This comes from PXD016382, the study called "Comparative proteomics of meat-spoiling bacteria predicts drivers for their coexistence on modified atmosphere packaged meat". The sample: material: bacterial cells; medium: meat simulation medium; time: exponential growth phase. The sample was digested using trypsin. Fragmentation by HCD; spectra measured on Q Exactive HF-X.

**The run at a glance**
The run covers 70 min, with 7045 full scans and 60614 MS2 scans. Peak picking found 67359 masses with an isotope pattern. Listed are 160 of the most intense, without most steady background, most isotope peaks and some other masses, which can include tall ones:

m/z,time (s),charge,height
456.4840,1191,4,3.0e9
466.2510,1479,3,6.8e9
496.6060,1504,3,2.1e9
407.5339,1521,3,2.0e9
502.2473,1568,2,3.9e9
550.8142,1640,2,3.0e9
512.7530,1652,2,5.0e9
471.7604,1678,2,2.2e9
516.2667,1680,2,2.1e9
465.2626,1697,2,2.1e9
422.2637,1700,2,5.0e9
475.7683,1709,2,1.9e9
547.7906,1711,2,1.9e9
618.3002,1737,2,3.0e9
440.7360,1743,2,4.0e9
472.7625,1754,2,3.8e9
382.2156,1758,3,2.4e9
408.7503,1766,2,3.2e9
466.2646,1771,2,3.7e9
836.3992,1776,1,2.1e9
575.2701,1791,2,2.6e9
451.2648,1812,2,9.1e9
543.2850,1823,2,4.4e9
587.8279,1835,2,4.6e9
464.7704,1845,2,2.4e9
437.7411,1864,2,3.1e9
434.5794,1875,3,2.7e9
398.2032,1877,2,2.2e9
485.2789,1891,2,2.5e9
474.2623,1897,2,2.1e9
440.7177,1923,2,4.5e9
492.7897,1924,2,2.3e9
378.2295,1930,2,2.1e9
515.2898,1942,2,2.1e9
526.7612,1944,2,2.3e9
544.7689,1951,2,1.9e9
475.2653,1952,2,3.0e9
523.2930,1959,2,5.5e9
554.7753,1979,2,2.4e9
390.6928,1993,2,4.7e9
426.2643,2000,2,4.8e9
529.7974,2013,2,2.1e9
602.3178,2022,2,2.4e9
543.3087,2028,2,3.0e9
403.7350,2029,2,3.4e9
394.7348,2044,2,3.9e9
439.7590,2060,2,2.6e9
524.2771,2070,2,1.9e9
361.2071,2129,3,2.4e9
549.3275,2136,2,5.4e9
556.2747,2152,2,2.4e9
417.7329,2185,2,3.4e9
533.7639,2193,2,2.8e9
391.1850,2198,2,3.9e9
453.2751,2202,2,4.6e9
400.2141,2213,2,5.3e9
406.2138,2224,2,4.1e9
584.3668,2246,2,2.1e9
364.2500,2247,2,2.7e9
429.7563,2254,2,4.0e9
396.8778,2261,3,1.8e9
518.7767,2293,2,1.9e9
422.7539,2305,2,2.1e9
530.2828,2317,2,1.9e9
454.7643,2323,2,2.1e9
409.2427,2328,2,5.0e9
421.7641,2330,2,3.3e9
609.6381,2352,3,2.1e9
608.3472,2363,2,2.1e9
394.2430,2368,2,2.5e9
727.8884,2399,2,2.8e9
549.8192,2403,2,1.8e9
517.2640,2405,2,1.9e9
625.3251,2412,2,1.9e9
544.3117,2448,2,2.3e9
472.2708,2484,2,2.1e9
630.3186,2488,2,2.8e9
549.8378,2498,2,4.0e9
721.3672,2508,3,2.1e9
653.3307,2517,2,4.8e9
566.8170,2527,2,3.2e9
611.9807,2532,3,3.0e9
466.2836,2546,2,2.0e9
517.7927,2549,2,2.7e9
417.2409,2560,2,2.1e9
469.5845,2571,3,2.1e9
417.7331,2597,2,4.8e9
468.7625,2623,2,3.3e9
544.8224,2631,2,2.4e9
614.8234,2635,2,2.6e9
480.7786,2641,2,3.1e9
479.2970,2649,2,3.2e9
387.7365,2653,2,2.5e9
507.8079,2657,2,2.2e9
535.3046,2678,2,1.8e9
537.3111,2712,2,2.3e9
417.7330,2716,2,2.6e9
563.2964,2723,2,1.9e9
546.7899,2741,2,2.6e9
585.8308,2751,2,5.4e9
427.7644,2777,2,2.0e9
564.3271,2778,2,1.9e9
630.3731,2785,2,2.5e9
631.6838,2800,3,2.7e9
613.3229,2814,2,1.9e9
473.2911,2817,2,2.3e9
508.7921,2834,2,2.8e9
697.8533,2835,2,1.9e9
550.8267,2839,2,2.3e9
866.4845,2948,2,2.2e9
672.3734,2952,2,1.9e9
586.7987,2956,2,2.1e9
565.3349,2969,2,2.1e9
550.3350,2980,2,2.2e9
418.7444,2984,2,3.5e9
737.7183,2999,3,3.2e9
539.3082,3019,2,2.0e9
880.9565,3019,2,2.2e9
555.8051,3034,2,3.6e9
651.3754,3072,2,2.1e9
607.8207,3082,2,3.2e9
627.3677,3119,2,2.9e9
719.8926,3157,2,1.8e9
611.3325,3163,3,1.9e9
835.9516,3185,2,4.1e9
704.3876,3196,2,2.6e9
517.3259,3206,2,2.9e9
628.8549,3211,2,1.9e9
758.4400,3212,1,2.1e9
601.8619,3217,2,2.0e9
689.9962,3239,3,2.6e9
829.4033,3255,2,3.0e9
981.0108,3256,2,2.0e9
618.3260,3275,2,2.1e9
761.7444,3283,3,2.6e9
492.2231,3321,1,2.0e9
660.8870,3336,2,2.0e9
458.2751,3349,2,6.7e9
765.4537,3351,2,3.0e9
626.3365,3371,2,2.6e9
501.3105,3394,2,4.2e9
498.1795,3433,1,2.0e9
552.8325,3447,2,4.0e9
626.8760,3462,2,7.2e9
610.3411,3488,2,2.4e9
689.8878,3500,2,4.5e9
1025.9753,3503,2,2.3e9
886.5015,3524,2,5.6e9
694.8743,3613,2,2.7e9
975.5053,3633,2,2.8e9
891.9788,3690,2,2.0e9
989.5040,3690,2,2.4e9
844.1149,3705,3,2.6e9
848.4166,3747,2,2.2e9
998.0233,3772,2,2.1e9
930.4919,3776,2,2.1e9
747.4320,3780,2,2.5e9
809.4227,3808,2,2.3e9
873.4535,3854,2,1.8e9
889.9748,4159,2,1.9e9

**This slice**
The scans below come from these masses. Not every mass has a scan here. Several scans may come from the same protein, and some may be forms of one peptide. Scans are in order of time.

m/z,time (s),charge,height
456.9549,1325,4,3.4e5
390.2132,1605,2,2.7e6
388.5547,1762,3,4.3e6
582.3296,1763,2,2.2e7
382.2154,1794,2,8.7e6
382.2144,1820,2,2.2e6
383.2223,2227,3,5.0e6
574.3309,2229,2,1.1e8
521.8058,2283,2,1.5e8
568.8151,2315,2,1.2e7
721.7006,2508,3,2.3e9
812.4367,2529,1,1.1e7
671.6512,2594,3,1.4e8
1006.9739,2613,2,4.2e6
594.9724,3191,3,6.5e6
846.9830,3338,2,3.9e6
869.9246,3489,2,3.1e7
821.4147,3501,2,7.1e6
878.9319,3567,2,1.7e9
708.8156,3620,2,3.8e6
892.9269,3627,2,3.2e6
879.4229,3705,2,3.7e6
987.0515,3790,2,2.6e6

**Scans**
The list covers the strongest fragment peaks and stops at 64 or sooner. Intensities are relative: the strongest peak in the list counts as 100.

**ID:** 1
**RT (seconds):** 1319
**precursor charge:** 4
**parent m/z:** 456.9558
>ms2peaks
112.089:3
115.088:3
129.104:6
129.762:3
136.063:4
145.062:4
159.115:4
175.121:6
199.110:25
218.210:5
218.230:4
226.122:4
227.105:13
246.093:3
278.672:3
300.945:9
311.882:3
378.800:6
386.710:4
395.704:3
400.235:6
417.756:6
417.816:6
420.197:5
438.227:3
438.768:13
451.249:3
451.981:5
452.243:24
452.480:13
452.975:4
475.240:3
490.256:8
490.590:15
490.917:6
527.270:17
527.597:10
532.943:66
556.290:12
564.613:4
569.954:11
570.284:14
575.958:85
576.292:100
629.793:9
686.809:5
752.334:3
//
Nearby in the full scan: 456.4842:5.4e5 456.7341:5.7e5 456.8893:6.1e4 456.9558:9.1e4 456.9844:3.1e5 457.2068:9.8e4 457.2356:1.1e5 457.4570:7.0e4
Possible identities: unassigned

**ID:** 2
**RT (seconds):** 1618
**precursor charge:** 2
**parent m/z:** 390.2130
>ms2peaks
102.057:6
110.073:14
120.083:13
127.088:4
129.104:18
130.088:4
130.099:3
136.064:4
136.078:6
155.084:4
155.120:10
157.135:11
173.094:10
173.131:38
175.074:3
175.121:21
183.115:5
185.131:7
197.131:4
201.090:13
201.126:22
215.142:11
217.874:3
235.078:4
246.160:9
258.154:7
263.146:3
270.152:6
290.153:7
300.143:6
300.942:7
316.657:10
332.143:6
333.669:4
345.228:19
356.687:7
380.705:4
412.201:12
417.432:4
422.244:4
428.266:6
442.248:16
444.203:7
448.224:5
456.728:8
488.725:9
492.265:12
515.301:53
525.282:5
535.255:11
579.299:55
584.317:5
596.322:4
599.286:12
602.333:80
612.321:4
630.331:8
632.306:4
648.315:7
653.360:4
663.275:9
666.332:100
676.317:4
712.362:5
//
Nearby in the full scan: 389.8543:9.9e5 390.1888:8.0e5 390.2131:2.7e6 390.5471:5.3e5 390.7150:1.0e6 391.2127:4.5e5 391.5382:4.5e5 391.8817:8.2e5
Possible identities:
1) ISSM(ox)VAR (0.99)
From: Universal stress protein (C122C_0770, A0A9Q3XTN2)
Assignments:
175.121  y1
246.160  y2
345.228  y3
492.265  y4
579.299  y5
290.153  y5^2
666.332  y6
333.669  y6^2
201.126  b2
428.266  y4-CH4SO
515.301  y5-CH4SO
258.154  y5-CH4SO^2
602.333  y6-CH4SO
648.315  y6-H2O
183.115  b2-H2O
173.131  a2

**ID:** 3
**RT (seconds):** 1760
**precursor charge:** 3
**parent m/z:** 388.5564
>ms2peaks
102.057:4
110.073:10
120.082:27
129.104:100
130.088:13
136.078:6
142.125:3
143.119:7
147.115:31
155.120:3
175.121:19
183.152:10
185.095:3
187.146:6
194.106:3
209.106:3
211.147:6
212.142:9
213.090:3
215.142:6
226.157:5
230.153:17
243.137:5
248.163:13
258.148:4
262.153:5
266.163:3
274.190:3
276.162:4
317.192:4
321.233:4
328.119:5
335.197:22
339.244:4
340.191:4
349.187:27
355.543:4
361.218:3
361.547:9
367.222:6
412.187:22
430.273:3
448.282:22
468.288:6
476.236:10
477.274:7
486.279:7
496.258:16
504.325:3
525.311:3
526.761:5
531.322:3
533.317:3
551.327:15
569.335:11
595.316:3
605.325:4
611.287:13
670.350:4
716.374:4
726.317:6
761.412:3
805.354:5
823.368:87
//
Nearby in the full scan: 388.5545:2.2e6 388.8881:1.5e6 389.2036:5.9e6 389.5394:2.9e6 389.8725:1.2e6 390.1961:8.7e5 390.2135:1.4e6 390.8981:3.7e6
Possible identities:
1) KPLETM(ox)LSTK (0.99)
From: VIT family protein (C122C_1393, A0A9Q3SWT4)
Assignments:
147.115  y1
248.163  y2
335.197  y3
448.282  y4
595.316  y5
226.157  b2
339.244  b3
468.288  b4
569.335  b5
716.374  b6
129.104  y1-H2O
130.088  y1-NH3
230.153  y2-H2O
430.273  y4-H2O
531.322  y5-CH4SO
761.412  y7-CH4SO
321.233  b3-H2O
551.327  b5-H2O
367.222  precursor-CH4SO^3
340.191  int PLE
102.057  imm. E
Probably mixed in: LTKPDDFSSR/3 at m/z 389.21, with y1 175.121, b2 215.142, y2 262.153, y3 349.187, y4 496.258, y5 611.287, b6 670.350, y6 726.317, y7 823.368

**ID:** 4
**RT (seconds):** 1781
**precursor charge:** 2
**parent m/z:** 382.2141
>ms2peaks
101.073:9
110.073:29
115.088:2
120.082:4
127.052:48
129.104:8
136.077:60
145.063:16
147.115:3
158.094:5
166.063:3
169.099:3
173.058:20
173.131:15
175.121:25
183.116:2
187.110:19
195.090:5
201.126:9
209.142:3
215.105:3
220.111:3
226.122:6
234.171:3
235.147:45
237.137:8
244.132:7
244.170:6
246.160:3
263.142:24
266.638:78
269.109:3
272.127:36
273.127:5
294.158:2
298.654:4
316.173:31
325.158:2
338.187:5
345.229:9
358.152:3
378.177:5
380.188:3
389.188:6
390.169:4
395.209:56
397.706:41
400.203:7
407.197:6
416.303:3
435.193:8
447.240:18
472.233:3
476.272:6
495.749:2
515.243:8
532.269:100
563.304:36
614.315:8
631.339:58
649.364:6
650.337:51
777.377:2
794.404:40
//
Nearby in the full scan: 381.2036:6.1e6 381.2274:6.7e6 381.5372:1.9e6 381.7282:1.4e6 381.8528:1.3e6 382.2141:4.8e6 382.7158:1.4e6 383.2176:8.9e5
Relative to scan 2, the neutral mass is about 16.00 Da lighter. The peaks in common include scan 2's b2, y1, y2 and y3. Shifted by that mass: scan 2's y4 to 476.272, y5 to 563.304, y6 to 650.337.
Possible identities:
1) ISSMVAR (0.99)
From: Universal stress protein (C122C_0770, A0A9Q3XTN2)
Assignments:
175.121  y1
246.160  y2
345.229  y3
476.272  y4
563.304  y5
650.337  y6
201.126  b2
158.094  y1-NH3
183.116  b2-H2O
173.131  a2

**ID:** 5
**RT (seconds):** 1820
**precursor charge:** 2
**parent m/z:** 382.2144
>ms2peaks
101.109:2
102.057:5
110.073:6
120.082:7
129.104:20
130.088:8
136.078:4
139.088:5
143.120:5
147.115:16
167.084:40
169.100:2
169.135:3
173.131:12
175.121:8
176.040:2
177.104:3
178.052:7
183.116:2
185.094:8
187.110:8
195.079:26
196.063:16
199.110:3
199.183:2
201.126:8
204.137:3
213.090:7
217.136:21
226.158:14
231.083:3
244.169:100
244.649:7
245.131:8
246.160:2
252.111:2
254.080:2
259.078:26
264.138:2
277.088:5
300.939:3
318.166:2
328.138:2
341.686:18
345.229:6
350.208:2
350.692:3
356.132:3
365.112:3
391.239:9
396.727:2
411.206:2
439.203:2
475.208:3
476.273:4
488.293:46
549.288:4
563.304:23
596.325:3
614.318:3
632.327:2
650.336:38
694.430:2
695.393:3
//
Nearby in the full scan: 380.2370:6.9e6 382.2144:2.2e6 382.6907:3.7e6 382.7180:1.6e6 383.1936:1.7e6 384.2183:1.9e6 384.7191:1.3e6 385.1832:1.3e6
The same precursor as scan 4. The peaks in common include scan 4's b2, y1, y2, y3, y4, y5 and y6.
Possible identities:
1) ISSMVAR (0.99)
From: Universal stress protein (C122C_0770, A0A9Q3XTN2)
Assignments:
175.121  y1
246.160  y2
345.229  y3
476.273  y4
563.304  y5
650.336  y6
201.126  b2
632.327  y6-H2O
183.116  b2-H2O
173.131  a2

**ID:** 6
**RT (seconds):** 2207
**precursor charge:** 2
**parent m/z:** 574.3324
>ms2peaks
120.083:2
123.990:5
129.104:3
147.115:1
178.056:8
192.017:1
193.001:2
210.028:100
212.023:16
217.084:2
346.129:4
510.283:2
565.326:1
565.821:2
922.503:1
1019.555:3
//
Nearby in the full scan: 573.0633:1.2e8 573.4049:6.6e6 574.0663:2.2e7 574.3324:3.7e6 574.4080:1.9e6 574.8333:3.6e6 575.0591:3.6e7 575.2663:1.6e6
Possible identities:
1) KPLETMLSTK (0.90)
From: VIT family protein (C122C_1393, A0A9Q3SWT4)
Assignments:
147.115  y1
922.503  y8
1019.555  y9
510.283  y9^2
565.326  precursor-H2O^2
565.821  precursor-NH3^2

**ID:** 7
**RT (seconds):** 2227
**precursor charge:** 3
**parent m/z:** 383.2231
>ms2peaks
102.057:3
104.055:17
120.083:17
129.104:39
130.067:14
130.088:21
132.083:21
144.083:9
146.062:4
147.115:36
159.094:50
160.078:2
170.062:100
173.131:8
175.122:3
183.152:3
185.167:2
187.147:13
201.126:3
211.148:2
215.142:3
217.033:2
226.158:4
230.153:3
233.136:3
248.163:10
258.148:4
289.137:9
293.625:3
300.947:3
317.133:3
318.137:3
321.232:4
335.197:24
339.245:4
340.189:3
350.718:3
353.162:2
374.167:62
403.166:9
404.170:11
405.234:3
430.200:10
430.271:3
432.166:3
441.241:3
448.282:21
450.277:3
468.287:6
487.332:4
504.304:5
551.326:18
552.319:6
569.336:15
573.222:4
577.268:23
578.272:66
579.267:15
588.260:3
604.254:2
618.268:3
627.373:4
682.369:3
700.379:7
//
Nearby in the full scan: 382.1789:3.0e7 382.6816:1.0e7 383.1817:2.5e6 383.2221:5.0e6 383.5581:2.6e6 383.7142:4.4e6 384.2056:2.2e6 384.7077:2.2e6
Relative to scan 3, the neutral mass is about 16.00 Da lighter. The peaks in common include that scan's b2, b3, b4, b5, y1, y2, y3 and y4. Moved by the same mass: that scan's b6 to 700.379.
Possible identities:
1) KPLETMLSTK (0.99)
From: VIT family protein (C122C_1393, A0A9Q3SWT4)
Assignments:
147.115  y1
248.163  y2
335.197  y3
448.282  y4
226.158  b2
339.245  b3
468.287  b4
569.336  b5
700.379  b6
129.104  y1-H2O
130.088  y1-NH3
230.153  y2-H2O
159.094  y3-H2O^2
430.271  y4-H2O
321.232  b3-H2O
450.277  b4-H2O
551.326  b5-H2O
682.369  b6-H2O
340.189  int PLE
441.241  int PLET
102.057  imm. E
104.055  imm. M

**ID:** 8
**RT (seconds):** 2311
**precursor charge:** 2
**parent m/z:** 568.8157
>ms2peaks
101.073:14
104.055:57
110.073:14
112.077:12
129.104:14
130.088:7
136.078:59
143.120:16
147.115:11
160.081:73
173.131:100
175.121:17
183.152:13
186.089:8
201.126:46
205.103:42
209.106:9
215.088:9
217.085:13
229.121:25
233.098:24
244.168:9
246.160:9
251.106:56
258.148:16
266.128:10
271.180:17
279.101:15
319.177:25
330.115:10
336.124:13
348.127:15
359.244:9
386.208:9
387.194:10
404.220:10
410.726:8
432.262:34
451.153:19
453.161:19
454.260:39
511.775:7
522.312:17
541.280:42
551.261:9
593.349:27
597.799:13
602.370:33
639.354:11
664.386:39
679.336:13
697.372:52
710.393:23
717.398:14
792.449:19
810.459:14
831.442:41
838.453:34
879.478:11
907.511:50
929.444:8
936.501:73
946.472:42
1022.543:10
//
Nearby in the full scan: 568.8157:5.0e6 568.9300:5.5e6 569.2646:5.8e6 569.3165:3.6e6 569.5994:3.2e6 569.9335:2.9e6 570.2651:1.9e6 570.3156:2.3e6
Possible identities:
1) SLGSQAAYIAR (0.99)
From: Universal stress protein (C122C_0770, A0A9Q3XTN2)
Assignments:
175.121  y1
246.160  y2
359.244  y3
522.312  y4
593.349  y5
664.386  y6
792.449  y7
879.478  y8
936.501  y9
201.126  b2
258.148  b3
173.131  a2
386.208  int LGSQ
101.073  imm. Q
136.078  imm. Y

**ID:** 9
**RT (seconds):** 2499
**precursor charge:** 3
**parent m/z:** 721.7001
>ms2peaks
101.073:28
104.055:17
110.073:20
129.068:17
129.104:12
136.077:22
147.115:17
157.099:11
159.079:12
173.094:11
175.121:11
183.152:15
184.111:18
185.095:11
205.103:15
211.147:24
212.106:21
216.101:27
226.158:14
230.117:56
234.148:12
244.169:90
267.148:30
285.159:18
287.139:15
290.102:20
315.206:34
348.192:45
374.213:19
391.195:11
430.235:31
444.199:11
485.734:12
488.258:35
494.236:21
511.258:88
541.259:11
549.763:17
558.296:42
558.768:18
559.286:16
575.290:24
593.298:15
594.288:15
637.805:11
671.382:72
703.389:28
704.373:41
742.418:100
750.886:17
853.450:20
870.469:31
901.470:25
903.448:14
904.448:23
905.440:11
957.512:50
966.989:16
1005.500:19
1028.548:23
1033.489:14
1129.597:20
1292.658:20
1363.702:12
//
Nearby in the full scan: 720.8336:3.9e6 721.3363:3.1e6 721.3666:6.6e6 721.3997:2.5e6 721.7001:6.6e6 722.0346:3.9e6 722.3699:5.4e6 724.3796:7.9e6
Possible identities: unidentified

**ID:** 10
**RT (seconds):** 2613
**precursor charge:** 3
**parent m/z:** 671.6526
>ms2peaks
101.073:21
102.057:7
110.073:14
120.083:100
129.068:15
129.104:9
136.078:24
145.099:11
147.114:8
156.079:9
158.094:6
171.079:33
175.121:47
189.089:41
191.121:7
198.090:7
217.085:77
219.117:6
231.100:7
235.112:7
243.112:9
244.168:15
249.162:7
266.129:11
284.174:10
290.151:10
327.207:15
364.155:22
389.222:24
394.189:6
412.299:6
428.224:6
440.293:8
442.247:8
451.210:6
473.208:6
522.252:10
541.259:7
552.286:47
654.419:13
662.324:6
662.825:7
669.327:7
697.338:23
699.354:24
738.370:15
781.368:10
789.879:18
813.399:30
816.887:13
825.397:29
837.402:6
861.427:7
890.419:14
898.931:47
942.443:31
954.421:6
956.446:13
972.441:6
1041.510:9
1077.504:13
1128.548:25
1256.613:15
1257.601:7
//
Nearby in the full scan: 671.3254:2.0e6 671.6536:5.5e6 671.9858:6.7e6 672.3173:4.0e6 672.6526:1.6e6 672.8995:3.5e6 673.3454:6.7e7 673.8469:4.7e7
Possible identities:
1) TDFAGQHQSVENFYVDR (0.99)
From: VIT family protein (C122C_1393, A0A9Q3SWT4)
Assignments:
175.121  y1
290.151  y2
389.222  y3
552.286  y4
699.354  y5
813.399  y6
942.443  y7
1041.510  y8
1128.548  y9
1256.613  y10
697.338  y11^2
789.879  y13^2
825.397  y14^2
898.931  y15^2
956.446  y16^2
217.085  b2
364.155  b3
158.094  y1-NH3
781.368  y13-NH3^2
816.887  y14-NH3^2
890.419  y15-NH3^2
954.421  b9-H2O
189.089  a2
129.068  int AG
191.121  int FA-CO
219.117  int FA
266.129  int QH
394.189  int QHQ
451.210  int GQHQ
101.073  imm. Q
102.057  imm. E
110.073  imm. H
120.083  imm. F
136.078  imm. Y

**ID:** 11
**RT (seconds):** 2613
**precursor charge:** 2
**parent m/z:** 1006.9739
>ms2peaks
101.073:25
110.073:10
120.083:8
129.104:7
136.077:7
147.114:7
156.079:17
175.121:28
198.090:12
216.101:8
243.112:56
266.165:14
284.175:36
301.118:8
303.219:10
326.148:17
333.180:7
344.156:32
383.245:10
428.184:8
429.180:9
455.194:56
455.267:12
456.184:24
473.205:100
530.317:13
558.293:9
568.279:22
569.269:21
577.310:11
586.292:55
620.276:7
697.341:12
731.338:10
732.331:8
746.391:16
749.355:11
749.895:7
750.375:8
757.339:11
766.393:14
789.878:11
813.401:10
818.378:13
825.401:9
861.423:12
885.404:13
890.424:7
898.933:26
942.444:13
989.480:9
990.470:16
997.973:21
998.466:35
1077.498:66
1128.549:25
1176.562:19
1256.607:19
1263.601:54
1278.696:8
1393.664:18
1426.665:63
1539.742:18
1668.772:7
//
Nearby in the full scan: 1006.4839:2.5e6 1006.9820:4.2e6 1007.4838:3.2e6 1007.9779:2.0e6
The same neutral mass as scan 10, in a different charge state and at about the same time. Recurring here: that scan's y6, y7, y9, y10, y11^2, y13^2, y14^2 and y15^2.
Possible identities:
1) TDFAGQHQSVENFYVDR (0.99)
From: VIT family protein (C122C_1393, A0A9Q3SWT4)
Assignments:
175.121  y1
813.401  y6
942.444  y7
1128.549  y9
1256.607  y10
1393.664  y11
697.341  y11^2
789.878  y13^2
825.401  y14^2
898.933  y15^2
620.276  b6
757.339  b7
885.404  b8
731.338  b13^2
890.424  y15-NH3^2
997.973  precursor-H2O^2
998.466  precursor-NH3^2
101.073  imm. Q
110.073  imm. H
120.083  imm. F
136.077  imm. Y

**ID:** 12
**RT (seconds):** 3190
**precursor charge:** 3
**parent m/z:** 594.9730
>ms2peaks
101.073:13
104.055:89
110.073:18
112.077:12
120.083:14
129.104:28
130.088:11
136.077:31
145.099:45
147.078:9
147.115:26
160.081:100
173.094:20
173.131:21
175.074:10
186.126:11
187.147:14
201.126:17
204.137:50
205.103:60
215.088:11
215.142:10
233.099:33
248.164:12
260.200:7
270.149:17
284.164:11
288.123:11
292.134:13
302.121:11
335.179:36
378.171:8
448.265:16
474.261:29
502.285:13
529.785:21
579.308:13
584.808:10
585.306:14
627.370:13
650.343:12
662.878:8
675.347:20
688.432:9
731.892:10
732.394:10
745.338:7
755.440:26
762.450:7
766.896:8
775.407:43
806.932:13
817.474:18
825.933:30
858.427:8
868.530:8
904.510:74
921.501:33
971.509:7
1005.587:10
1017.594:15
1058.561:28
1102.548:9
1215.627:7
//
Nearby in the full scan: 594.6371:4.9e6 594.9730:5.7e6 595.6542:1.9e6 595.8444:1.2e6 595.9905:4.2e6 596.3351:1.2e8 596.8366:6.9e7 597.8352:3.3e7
Possible identities: none found

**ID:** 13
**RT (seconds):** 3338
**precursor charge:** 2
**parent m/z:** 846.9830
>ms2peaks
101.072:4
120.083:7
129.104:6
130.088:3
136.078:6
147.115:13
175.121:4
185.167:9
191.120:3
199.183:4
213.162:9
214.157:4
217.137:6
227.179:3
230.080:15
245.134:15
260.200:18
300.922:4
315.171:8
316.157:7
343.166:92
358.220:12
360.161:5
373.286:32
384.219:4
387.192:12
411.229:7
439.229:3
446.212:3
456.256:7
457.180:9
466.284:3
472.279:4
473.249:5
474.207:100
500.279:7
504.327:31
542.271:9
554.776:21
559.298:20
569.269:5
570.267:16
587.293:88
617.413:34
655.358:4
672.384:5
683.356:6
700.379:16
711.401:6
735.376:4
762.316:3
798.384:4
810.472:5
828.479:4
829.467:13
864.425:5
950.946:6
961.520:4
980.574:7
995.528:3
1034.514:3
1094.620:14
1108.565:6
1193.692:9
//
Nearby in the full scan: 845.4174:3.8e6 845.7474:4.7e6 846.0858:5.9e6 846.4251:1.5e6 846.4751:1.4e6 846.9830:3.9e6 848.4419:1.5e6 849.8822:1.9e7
Possible identities: not identified

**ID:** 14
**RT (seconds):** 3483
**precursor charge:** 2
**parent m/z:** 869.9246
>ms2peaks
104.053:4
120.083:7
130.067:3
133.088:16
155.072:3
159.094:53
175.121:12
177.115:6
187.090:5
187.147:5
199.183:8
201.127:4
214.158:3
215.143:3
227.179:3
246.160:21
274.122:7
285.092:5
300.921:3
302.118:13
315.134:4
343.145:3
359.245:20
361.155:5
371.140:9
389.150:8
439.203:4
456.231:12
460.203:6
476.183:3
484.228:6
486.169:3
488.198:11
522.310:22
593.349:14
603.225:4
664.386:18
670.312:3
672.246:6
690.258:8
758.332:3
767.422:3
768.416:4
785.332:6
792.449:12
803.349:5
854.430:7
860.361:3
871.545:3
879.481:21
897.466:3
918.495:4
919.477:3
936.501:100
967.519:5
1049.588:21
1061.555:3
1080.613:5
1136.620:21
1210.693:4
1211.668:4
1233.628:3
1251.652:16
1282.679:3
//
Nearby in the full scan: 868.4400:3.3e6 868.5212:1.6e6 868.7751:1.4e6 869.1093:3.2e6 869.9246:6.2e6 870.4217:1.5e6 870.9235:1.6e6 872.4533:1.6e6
Compared with scan 8, the neutral mass is about 602.22 Da heavier. Shared peaks include scan 8's y2, y3, y4, y5, y6, y7, y8 and y9. Moved by the same mass: scan 8's b2 to 803.349 (b7 here), b3 to 860.361 (b8 here).
Possible identities:
1) D(-h2o)GFWDSLGSQAAYIAR (0.85)
2) none of these (0.15)
From: Universal stress protein (C122C_0770, A0A9Q3XTN2)
Assignments:
175.121  y1
246.160  y2
359.245  y3
522.310  y4
593.349  y5
664.386  y6
792.449  y7
879.481  y8
936.501  y9
1049.588  y10
1136.620  y11
1251.652  y12
302.118  b3
488.198  b4
603.225  b5
690.258  b6
803.349  b7
860.361  b8
918.495  y9-H2O
919.477  y9-NH3
1233.628  y12-H2O
672.246  b6-H2O
785.332  b7-H2O
274.122  a3
460.203  a4
201.127  int SL
371.140  int WDS-H2O
389.150  int WDS
120.083  imm. F
159.094  imm. W

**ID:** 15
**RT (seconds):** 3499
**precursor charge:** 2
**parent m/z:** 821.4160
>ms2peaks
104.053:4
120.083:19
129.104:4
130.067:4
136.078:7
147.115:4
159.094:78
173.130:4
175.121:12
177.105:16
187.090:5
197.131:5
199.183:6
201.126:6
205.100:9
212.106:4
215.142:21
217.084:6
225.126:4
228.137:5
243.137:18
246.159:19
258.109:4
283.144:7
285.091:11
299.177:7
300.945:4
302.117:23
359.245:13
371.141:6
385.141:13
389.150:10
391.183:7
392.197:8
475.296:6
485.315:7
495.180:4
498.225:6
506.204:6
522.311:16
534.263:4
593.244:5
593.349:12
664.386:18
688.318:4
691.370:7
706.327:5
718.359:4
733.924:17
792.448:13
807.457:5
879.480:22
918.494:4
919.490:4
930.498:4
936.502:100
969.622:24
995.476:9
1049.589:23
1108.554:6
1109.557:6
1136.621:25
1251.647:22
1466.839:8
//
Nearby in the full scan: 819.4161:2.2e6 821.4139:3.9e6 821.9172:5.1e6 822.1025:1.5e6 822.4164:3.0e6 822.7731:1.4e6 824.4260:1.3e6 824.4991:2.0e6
Compared with scan 8, this peptide measures about 505.20 Da heavier. Shared peaks include that scan's y2, y3, y4, y5, y6, y7, y8 and y9. Moved by the same mass: scan 8's b2 to 706.327 (b6 here).
Possible identities:
1) GFWDSLGSQAAYIAR (0.99)
From: Universal stress protein (C122C_0770, A0A9Q3XTN2)
Assignments:
175.121  y1
246.159  y2
359.245  y3
522.311  y4
593.349  y5
664.386  y6
792.448  y7
879.480  y8
936.502  y9
1049.589  y10
1136.621  y11
1251.647  y12
205.100  b2
391.183  b3
593.244  b5
706.327  b6
918.494  y9-H2O
187.090  b2-H2O
688.318  b6-H2O
177.105  a2
173.130  int SL-CO
201.126  int SL
302.117  int WD
371.141  int WDS-H2O
389.150  int WDS
120.083  imm. F
136.078  imm. Y
159.094  imm. W
919.490  y9-H2O iso1

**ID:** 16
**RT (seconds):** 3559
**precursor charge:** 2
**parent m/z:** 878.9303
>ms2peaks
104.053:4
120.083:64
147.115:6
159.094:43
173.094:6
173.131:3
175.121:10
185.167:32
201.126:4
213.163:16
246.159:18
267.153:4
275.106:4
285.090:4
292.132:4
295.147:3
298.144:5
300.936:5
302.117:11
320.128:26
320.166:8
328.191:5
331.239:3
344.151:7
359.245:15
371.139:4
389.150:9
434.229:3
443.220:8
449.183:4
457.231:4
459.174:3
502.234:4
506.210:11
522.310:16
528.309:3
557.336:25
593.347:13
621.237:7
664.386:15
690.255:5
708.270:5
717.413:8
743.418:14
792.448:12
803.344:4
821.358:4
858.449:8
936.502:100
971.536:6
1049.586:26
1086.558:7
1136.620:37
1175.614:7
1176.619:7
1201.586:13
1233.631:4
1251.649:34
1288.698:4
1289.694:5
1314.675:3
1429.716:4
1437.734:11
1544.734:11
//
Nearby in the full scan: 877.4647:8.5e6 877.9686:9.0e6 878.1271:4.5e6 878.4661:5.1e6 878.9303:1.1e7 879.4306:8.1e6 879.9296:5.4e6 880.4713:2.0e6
Against scan 14, the neutral mass is about 18.01 Da heavier. The peaks in common include that scan's y4, y5, y6, y7, y9, y10, y11 and y12. Shifted by that mass: scan 14's b3 to 320.128, b4 to 506.210, b5 to 621.237, b6 to 708.270, b7 to 821.358.
Possible identities:
1) DGFWDSLGSQAAYIAR (0.99)
From: Universal stress protein (C122C_0770, A0A9Q3XTN2)
Assignments:
175.121  y1
246.159  y2
359.245  y3
522.310  y4
593.347  y5
664.386  y6
792.448  y7
936.502  y9
1049.586  y10
1136.620  y11
1251.649  y12
1437.734  y13
320.128  b3
506.210  b4
621.237  b5
708.270  b6
821.358  b7
1233.631  y12-H2O
302.117  b3-H2O
690.255  b6-H2O
803.344  b7-H2O
292.132  a3
173.131  int SL-CO
201.126  int SL
371.139  int WDS-H2O
389.150  int WDS
502.234  int WDSL
120.083  imm. F
159.094  imm. W

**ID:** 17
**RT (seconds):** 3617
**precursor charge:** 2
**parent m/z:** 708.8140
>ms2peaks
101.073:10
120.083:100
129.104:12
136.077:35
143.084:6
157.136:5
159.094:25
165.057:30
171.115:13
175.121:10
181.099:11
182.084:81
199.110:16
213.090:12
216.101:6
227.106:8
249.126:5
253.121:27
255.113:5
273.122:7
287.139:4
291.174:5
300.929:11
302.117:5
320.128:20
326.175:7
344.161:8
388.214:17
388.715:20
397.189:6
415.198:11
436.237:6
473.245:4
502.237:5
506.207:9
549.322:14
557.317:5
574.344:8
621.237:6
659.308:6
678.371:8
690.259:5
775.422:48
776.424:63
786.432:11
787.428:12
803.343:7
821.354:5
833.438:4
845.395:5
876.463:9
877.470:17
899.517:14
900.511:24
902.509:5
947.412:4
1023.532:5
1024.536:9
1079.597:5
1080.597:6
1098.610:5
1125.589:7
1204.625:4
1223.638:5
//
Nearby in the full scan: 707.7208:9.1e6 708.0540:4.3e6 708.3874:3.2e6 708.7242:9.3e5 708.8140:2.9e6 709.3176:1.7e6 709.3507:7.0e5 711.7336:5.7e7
Against scan 16, the neutral mass is about 340.23 Da lighter. The peaks in common include scan 16's b3, b4, b5 and b7. Shifted by that mass: scan 16's y4 to 182.084 (y1 here), y5 to 253.121 (y2 here).
Possible identities:
1) DGFWDSLGSQAAY (0.99)
From: Universal stress protein (C122C_0770, A0A9Q3XTN2)
Assignments:
182.084  y1
253.121  y2
320.128  b3
506.207  b4
621.237  b5
821.354  b7
302.117  b3-H2O
690.259  b6-H2O
803.343  b7-H2O
255.113  int GSQ-H2O
273.122  int GSQ
287.139  int SQA
344.161  int GSQA
502.237  int WDSL
101.073  imm. Q
120.083  imm. F
136.077  imm. Y
159.094  imm. W

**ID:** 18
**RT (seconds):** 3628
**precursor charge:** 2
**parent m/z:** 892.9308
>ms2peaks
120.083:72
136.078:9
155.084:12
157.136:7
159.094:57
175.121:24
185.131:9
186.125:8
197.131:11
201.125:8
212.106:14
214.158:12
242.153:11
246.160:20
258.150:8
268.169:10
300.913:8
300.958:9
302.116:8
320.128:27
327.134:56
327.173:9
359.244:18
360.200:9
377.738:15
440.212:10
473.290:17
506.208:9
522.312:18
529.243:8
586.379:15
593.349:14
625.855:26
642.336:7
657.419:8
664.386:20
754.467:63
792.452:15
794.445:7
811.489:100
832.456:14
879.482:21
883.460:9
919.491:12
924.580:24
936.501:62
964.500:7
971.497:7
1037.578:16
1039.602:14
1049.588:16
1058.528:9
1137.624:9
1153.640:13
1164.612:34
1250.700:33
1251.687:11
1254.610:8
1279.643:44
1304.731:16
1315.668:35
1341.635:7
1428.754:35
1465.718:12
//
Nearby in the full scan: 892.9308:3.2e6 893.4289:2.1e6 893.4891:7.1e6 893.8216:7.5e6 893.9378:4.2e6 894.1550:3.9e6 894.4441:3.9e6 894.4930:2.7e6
Compared with scan 16, the neutral mass is about 28.00 Da heavier. Shared peaks include that scan's y2, y3, y4, y5, y6, y7, y9 and y10. Shifted by that mass: scan 16's y11 to 1164.612, y12 to 1279.643, y13 to 1465.718.
Possible identities:
1) DGFWDS(fo)LGSQAAYIAR (0.90)
From: Universal stress protein (C122C_0770, A0A9Q3XTN2)
Assignments:
175.121  y1
246.160  y2
359.244  y3
522.312  y4
593.349  y5
664.386  y6
792.452  y7
879.482  y8
936.501  y9
1049.588  y10
1164.612  y11
1279.643  y12
1465.718  y13
320.128  b3
506.208  b4
302.116  b3-H2O
258.150  int LGS
120.083  imm. F
136.078  imm. Y
159.094  imm. W

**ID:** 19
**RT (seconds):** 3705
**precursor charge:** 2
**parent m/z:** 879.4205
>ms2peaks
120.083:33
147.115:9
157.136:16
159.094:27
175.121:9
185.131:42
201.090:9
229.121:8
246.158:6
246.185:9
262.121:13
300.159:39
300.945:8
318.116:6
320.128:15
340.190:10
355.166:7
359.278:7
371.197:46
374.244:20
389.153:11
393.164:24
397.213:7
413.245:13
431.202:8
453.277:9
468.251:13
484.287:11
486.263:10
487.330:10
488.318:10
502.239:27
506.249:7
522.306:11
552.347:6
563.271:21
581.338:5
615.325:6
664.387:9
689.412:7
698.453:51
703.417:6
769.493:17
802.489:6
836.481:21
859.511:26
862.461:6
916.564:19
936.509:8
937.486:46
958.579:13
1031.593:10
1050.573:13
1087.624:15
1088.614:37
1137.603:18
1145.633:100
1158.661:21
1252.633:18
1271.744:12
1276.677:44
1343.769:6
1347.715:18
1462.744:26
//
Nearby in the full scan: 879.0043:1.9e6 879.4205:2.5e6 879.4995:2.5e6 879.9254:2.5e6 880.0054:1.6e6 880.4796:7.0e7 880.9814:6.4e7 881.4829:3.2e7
Relative to scan 16, this peptide measures about 0.98 Da heavier. Recurring here: scan 16's b3, y1, y2, y4 and y6. Shifted by that mass: that scan's y9 to 937.486, y10 to 1050.573, y11 to 1137.603, y12 to 1252.633.
Possible identities:
1) DGFWDSLGSQ(deam)AAYIAR (0.95)
From: Universal stress protein (C122C_0770, A0A9Q3XTN2)
Assignments:
175.121  y1
246.158  y2
522.306  y4
664.387  y6
937.486  y9
1050.573  y10
1137.603  y11
1252.633  y12
320.128  b3
862.461  y8-H2O
120.083  imm. F
159.094  imm. W

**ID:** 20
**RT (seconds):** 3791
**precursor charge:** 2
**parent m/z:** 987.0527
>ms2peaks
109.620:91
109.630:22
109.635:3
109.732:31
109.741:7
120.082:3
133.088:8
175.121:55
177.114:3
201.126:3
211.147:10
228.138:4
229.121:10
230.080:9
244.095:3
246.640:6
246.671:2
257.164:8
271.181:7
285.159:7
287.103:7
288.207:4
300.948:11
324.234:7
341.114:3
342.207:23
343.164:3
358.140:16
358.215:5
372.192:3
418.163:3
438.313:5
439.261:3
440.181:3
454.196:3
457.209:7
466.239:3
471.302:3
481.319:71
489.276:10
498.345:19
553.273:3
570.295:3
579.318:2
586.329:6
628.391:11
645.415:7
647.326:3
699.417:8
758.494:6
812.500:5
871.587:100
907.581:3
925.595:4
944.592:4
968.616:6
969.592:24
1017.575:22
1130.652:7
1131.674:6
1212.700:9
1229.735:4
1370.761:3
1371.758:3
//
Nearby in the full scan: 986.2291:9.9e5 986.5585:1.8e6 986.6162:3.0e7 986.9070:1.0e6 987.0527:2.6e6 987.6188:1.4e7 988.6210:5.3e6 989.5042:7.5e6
Possible identities: none found

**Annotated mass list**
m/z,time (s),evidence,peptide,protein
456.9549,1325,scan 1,unassigned,-
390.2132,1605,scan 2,ISSM(ox)VAR,Universal stress protein (A0A9Q3XTN2)
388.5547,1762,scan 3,KPLETM(ox)LSTK,VIT family protein (A0A9Q3SWT4)
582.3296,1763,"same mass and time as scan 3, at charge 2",KPLETM(ox)LSTK,VIT family protein (A0A9Q3SWT4)
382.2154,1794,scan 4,ISSMVAR,Universal stress protein (A0A9Q3XTN2)
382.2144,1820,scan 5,ISSMVAR,Universal stress protein (A0A9Q3XTN2)
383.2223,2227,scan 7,KPLETMLSTK,VIT family protein (A0A9Q3SWT4)
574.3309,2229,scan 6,KPLETMLSTK,VIT family protein (A0A9Q3SWT4)
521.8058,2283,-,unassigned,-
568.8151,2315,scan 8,SLGSQAAYIAR,Universal stress protein (A0A9Q3XTN2)
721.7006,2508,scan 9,unassigned,-
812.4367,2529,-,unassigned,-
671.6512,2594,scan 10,TDFAGQHQSVENFYVDR,VIT family protein (A0A9Q3SWT4)
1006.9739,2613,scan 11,TDFAGQHQSVENFYVDR,VIT family protein (A0A9Q3SWT4)
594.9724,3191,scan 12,unassigned,-
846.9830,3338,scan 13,unassigned,-
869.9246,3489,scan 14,D(-h2o)GFWDSLGSQAAYIAR,Universal stress protein (A0A9Q3XTN2)
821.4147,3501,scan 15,GFWDSLGSQAAYIAR,Universal stress protein (A0A9Q3XTN2)
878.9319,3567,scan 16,DGFWDSLGSQAAYIAR,Universal stress protein (A0A9Q3XTN2)
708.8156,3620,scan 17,DGFWDSLGSQAAY,Universal stress protein (A0A9Q3XTN2)
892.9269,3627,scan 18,DGFWDS(fo)LGSQAAYIAR,Universal stress protein (A0A9Q3XTN2)
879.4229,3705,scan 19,DGFWDSLGSQ(deam)AAYIAR,Universal stress protein (A0A9Q3XTN2)
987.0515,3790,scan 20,unassigned,-

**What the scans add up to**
- Scans 2, 4, 5, 8, 14, 15, 16, 17, 18 and 19: 5 peptides of Universal stress protein (C122C_0770, A0A9Q3XTN2). These scans cover residues 127-142 and 146-152 of its 155 residues.
- Scans 3, 6, 7, 10 and 11: 2 peptides of VIT family protein (C122C_1393, A0A9Q3SWT4). These scans cover residues 98-114 and 132-141 of its 234 residues.